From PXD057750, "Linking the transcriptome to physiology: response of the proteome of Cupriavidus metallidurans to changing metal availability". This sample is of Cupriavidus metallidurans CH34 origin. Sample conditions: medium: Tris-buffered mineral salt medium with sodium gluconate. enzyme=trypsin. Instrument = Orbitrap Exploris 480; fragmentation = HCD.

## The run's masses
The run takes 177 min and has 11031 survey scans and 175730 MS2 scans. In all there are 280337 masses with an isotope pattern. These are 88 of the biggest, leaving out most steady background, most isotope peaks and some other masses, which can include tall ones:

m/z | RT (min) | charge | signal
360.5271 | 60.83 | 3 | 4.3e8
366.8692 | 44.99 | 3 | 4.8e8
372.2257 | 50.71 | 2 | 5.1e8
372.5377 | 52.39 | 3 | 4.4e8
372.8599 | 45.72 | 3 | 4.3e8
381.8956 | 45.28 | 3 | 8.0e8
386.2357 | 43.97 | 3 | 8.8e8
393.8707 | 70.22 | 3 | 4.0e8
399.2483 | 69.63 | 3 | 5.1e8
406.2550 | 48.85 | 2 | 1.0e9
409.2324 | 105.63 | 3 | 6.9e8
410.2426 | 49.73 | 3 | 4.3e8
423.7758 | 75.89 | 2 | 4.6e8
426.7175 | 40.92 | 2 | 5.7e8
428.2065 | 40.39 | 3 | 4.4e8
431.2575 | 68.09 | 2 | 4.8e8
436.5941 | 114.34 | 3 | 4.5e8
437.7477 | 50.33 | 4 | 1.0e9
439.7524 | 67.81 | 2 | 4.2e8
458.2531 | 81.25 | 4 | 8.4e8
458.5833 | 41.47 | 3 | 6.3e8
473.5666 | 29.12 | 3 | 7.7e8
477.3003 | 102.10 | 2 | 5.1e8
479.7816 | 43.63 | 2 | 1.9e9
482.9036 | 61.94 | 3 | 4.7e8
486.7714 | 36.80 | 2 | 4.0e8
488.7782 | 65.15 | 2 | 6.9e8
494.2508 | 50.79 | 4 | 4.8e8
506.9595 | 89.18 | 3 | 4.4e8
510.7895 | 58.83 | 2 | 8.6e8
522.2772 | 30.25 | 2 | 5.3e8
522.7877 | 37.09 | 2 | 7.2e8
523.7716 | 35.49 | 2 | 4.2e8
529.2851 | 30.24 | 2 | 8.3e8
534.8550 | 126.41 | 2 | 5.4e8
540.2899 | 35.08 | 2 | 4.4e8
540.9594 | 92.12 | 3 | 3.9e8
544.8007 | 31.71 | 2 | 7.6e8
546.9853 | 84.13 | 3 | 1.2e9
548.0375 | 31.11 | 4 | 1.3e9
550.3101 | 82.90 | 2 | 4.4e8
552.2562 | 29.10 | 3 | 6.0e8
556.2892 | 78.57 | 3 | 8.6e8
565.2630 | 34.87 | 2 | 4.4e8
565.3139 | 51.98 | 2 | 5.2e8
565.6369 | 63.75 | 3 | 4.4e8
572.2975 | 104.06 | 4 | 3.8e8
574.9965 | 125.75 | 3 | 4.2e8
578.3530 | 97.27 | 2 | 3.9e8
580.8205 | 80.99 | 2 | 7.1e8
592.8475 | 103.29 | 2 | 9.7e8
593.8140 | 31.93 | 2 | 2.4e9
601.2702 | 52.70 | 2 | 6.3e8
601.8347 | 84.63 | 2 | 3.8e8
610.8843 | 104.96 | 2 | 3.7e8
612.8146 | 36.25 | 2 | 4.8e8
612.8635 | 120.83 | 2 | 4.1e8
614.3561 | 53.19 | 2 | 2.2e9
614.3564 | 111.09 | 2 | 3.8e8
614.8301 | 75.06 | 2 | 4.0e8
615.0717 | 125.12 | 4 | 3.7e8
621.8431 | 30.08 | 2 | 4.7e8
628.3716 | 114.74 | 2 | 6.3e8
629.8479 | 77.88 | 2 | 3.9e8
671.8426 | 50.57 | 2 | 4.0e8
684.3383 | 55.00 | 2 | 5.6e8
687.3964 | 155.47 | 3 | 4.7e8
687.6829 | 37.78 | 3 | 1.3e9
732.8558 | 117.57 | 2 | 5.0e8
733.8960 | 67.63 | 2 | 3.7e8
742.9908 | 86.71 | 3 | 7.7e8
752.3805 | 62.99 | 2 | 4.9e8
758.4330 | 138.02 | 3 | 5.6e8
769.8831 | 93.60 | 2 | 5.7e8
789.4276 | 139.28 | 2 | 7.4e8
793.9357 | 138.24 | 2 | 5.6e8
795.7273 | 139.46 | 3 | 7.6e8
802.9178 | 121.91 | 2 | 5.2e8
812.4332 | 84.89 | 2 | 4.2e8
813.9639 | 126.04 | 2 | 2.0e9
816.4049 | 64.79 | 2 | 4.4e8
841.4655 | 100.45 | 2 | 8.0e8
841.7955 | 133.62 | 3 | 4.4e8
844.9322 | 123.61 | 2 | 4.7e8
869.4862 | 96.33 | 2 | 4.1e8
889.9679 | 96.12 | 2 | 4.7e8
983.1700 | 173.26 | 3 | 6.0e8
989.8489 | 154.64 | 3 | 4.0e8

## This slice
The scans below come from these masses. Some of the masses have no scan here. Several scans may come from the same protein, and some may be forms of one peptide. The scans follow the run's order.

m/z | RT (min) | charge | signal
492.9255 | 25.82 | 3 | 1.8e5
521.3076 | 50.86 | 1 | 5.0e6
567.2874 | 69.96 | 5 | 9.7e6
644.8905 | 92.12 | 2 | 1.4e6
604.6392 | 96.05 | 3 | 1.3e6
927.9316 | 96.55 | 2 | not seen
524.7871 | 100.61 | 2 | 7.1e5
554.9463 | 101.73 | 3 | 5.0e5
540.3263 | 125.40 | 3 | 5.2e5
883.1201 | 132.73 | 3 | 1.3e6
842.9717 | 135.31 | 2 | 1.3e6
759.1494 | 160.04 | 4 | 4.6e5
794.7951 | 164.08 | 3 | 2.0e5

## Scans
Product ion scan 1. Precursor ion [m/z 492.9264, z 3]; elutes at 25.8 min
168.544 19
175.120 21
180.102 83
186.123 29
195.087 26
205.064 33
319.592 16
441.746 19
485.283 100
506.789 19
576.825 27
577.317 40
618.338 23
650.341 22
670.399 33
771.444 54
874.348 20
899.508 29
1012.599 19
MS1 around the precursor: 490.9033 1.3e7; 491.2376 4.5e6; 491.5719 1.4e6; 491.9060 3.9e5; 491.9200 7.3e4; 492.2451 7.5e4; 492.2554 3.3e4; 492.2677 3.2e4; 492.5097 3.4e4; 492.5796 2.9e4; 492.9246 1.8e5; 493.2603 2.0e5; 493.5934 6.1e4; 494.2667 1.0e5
Peak assignments:
mz,ion
485.283,y4
670.399,y6 +GK
771.444,y7 +T
899.508,y8 +Q
1012.599,y9 +L
506.789,y9(2+)
441.746,y8-NH3(2+)
186.123,int. GK
205.064,int. M[Oxidation]G
Proposed peptides: {"IM[Oxidation]GM[Oxidation]LQTGKPVRN": "probable, 90%"}
Protein: 3-hydroxyacyl-coa dehydrogenase oxidoreductase protein (Rmet_0386, Q1LRF4)

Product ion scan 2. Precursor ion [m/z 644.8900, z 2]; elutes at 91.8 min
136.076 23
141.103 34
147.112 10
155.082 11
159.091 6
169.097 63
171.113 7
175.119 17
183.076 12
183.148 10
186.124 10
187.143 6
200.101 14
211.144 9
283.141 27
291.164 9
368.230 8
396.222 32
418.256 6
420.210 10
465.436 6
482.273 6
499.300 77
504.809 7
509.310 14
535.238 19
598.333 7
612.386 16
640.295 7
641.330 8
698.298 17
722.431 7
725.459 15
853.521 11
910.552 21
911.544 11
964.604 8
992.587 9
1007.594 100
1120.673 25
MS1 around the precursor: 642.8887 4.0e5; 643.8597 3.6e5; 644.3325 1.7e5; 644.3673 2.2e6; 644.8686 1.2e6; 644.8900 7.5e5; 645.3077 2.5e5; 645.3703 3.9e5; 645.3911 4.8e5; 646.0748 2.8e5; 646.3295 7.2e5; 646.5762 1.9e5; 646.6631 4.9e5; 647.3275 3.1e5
Peak assignments:
mz,ion
175.119,y1 +R
499.300,y5
612.386,y6 +I
725.459,y7 +L
853.521,y8 +Q
910.552,y9 +G
1007.594,y10 +P
1120.673,y11 +L
169.097,b2 +AP
482.273,y5-NH3
141.103,a2
155.082,int. PG
171.113,int. VA
183.148,int. PL-CO
211.144,int. PL
283.141,int. PGQ
396.222,int. LPGQ
509.310,int. PGQLI
Proposed peptides: {"APLPGQLIPVAGR": "confident, 99%"}
Protein: 3-hydroxyacyl-coa dehydrogenase oxidoreductase protein (Rmet_0386, Q1LRF4)

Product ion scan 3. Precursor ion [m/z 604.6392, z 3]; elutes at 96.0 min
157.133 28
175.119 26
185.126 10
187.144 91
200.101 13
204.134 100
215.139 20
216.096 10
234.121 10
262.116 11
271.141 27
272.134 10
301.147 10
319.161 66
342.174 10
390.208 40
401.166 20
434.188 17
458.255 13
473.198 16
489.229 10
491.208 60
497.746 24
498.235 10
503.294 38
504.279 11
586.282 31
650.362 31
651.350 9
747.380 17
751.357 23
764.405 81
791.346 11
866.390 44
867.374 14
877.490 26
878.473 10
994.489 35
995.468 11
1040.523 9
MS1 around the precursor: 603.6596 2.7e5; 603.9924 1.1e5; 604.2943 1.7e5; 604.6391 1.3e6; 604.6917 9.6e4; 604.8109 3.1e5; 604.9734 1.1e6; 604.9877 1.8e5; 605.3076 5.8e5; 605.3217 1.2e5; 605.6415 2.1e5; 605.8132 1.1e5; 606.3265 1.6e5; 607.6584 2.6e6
Peak assignments:
mz,ion
175.119,y1 +R
390.208,y3 +TN
503.294,y4 +I
650.362,y5 +F
764.405,y6 +N
877.490,y7 +L
271.141,b3 +AAQ
342.174,b4 +A
272.134,y2-NH3
747.380,y6-NH3
200.101,int. AAG
216.096,int. AGS
Proposed peptides: {"AAQAAGSTNYLNFITNR": "confident, 99%"}
Protein: 3-hydroxyacyl-coa dehydrogenase oxidoreductase protein (Rmet_0386, Q1LRF4)

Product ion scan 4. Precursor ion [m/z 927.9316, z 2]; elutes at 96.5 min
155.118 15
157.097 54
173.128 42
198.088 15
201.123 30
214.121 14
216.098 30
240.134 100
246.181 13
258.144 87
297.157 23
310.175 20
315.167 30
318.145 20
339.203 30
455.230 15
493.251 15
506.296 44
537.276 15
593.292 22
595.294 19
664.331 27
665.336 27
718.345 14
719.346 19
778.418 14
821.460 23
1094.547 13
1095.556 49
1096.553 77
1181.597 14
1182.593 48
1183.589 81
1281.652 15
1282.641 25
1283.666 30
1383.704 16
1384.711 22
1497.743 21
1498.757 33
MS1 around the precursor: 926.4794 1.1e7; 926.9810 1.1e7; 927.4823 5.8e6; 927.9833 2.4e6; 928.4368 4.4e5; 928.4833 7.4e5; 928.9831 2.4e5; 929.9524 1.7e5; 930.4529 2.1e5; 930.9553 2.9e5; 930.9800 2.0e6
Peak assignments:
mz,ion
310.175,y2 +YK
506.296,y4 +PV
821.460,y7 +PFA
Proposed peptides: {"TMQDNLTDDPFAPVYK": "possible, 60%", "other": "possible, 40%"}
Protein: 3-hydroxyacyl-coa dehydrogenase oxidoreductase protein (Rmet_0386, Q1LRF4), if the peptide is right

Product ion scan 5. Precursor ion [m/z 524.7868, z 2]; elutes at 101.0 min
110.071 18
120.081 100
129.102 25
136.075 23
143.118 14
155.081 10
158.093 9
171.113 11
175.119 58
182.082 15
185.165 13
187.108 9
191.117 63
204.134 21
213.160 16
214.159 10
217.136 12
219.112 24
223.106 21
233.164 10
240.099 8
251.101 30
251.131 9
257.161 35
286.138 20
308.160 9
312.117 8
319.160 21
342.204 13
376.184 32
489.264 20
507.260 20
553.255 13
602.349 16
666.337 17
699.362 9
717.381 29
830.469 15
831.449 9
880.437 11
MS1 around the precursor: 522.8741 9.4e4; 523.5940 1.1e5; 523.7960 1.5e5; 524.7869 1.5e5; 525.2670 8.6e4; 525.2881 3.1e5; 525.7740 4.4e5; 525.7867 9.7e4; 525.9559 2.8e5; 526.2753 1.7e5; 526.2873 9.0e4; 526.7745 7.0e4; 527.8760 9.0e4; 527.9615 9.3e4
Peak assignments:
mz,ion
204.134,y2 +GK
319.160,y3 +N[Deamidated]
376.184,y4 +G
489.264,y5 +L
602.349,y6 +L
717.381,y7 +D
830.469,y8 +I
219.112,b2 +AF
129.102,y1-H2O
187.108,y2-NH3
699.362,y7-H2O
191.117,a2
143.118,int. LG-CO
171.113,int. LG
286.138,int. LGN[Deamidated]
342.204,int. IDL
120.081,imm F
Proposed peptides: {"AFIDLLGN[Deamidated]GK": "confident, 99%"}
Protein: 3-hydroxyacyl-coa dehydrogenase oxidoreductase protein (Rmet_0386, Q1LRF4)

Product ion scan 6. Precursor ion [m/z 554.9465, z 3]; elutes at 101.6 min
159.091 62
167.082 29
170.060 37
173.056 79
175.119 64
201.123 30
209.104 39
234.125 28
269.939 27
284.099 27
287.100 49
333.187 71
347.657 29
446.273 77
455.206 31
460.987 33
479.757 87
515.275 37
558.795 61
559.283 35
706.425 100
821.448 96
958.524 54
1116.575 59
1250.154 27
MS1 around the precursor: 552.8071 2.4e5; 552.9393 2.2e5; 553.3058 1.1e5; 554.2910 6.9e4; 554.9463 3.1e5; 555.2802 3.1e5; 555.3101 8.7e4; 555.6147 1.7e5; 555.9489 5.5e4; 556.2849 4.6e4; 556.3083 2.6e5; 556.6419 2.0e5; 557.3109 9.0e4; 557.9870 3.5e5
Peak assignments:
mz,ion
175.119,y1 +R
333.187,y3 +AS
446.273,y4 +I
706.425,y6 +FL
821.448,y7 +D
958.524,y8 +H
479.757,y8(2+)
515.275,y9(2+) +A
1116.575,y10 +S
558.795,y10(2+)
173.056,b2 +DG
287.100,b3 +N
201.123,int. IS
209.104,int. AH
Proposed peptides: {"DGNFISAHDFLIASR": "confident, 99%"}
Protein: 3-hydroxyacyl-coa dehydrogenase oxidoreductase protein (Rmet_0386, Q1LRF4)

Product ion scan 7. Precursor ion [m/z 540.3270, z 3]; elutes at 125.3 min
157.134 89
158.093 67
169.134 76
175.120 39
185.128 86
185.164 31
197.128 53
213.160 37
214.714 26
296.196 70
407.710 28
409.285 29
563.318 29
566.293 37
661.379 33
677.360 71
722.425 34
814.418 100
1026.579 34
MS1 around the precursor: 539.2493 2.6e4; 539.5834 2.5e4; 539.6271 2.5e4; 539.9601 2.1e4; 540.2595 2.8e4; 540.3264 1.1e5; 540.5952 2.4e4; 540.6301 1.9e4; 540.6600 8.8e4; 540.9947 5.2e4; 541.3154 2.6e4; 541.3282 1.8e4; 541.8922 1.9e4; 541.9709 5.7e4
Peak assignments:
mz,ion
175.120,y1 +R
677.360,y7
814.418,y8 +H
407.710,y8(2+)
1026.579,y10 +LV
563.318,y11(2+) +V
661.379,y13(2+) +PV
185.128,b2 +AL
158.093,y1-NH3
157.134,a2
169.134,int. PV-CO
185.164,int. VL-CO
197.128,int. PV
213.160,int. VL
296.196,int. PVV
Proposed peptides: {"ALLPVVLVHSLSTGGR": "probable, 90%"}
Protein: GNAT family N-acetyltransferase (Rmet_3515, Q1LHI9)

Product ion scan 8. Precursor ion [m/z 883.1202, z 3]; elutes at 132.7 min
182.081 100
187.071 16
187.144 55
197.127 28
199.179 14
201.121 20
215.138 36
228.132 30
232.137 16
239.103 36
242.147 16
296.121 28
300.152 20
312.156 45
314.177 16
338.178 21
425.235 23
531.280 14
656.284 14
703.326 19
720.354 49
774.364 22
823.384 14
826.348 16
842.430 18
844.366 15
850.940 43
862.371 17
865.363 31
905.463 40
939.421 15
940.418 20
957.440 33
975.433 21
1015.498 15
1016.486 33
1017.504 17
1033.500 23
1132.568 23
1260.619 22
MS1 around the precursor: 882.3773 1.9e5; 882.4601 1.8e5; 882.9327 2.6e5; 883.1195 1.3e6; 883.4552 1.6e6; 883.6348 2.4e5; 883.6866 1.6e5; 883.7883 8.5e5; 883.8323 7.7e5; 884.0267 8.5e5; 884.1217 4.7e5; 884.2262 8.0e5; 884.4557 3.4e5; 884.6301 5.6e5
Peak assignments: no assignments
Proposed peptides: unknown

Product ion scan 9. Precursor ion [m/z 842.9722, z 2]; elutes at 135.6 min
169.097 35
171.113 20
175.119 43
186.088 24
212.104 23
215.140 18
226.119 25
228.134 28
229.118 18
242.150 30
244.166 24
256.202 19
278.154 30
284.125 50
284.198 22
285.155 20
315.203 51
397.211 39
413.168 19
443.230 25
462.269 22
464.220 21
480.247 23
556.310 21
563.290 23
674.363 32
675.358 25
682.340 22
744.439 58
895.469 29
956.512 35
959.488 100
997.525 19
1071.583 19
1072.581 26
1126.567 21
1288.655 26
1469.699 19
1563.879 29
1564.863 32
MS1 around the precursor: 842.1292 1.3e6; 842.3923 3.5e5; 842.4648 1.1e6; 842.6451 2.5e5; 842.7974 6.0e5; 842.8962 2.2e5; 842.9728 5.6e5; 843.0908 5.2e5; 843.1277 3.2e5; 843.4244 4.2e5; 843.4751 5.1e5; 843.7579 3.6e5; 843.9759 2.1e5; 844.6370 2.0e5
Peak assignments: no assignments
Proposed peptides: not identified

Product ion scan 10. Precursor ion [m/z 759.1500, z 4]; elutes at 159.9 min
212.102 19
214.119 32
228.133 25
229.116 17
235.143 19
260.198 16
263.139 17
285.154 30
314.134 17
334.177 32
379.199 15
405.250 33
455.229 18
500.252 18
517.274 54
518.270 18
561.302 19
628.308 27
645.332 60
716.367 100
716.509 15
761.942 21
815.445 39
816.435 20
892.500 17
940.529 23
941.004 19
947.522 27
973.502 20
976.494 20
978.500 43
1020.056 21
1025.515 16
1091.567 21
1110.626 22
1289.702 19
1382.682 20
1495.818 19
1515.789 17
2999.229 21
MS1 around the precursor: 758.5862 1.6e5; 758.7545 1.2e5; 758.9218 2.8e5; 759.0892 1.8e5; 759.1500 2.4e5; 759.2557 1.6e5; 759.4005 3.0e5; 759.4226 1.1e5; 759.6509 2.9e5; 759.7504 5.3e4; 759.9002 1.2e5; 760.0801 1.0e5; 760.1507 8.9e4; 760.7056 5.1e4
Peak assignments:
mz,ion
517.274,y4
645.332,y5 +Q
716.367,y6 +A
815.445,y7 +V
978.500,y8 +Y
973.502,y16(2+)
334.177,b3 +IGY
561.302,b5 +VQ
500.252,y4-NH3
628.308,y5-NH3
214.119,int. NV
228.133,int. VQ
229.116,int. EV
235.143,int. YV-CO
263.139,int. YV
314.134,int. PTD
Proposed peptides: {"IGYVQPTDTIVYNVHELLYVAQNEVR": "probable, 90%"}
Protein: 3-hydroxyacyl-coa dehydrogenase oxidoreductase protein (Rmet_0386, Q1LRF4)

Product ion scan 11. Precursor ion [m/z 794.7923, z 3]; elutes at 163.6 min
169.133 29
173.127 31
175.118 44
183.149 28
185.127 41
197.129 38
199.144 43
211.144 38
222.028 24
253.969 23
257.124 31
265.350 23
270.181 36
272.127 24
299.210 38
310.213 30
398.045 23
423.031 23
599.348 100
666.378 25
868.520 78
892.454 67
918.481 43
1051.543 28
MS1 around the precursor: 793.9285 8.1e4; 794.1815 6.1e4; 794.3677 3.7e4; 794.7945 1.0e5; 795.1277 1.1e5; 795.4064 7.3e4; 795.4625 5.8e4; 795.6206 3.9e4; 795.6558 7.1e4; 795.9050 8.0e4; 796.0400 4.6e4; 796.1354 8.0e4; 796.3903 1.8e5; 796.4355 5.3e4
Peak assignments:
mz,ion
868.520,y10
199.144,b2 +VV
270.181,b3 +A
599.348,b6 +LES
918.481,b9 +YVG
299.210,y3-H2O
310.213,int. LVP
Proposed peptides: {"VVALESYVGLVEVGVGLVPAGGGLK": "possible, 60%", "other": "possible, 40%"}
Protein: 3-hydroxyacyl-coa dehydrogenase oxidoreductase protein (Rmet_0386, Q1LRF4), if the peptide is right

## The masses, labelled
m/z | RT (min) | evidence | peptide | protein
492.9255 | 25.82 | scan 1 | IM[Oxidation]GM[Oxidation]LQTGKPVRN | 3-hydroxyacyl-coa dehydrogenase oxidoreductase protein (Q1LRF4)
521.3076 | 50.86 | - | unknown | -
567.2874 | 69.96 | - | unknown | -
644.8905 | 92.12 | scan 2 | APLPGQLIPVAGR | 3-hydroxyacyl-coa dehydrogenase oxidoreductase protein (Q1LRF4)
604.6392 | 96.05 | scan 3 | AAQAAGSTNYLNFITNR | 3-hydroxyacyl-coa dehydrogenase oxidoreductase protein (Q1LRF4)
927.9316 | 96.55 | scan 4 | TMQDNLTDDPFAPVYK (uncertain) | 3-hydroxyacyl-coa dehydrogenase oxidoreductase protein (Q1LRF4), if the peptide is right
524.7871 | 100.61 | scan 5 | AFIDLLGN[Deamidated]GK | 3-hydroxyacyl-coa dehydrogenase oxidoreductase protein (Q1LRF4)
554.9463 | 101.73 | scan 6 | DGNFISAHDFLIASR | 3-hydroxyacyl-coa dehydrogenase oxidoreductase protein (Q1LRF4)
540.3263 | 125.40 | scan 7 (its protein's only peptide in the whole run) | ALLPVVLVHSLSTGGR | GNAT family N-acetyltransferase (Q1LHI9) (rests on one peptide)
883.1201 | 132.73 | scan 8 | unknown | -
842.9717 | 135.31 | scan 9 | unknown | -
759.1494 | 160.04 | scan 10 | IGYVQPTDTIVYNVHELLYVAQNEVR | 3-hydroxyacyl-coa dehydrogenase oxidoreductase protein (Q1LRF4)
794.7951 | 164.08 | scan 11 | VVALESYVGLVEVGVGLVPAGGGLK (uncertain) | 3-hydroxyacyl-coa dehydrogenase oxidoreductase protein (Q1LRF4), if the peptide is right

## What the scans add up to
- Scans 1, 2, 3, 5, 6 and 10: 6 peptides of 3-hydroxyacyl-coa dehydrogenase oxidoreductase protein (Rmet_0386, Q1LRF4). These scans cover residues 644-660, 679-704, 713-725, 740-754, 782-791 and 796-808 of its 808 residues. Scans 4 and 11 may belong here too.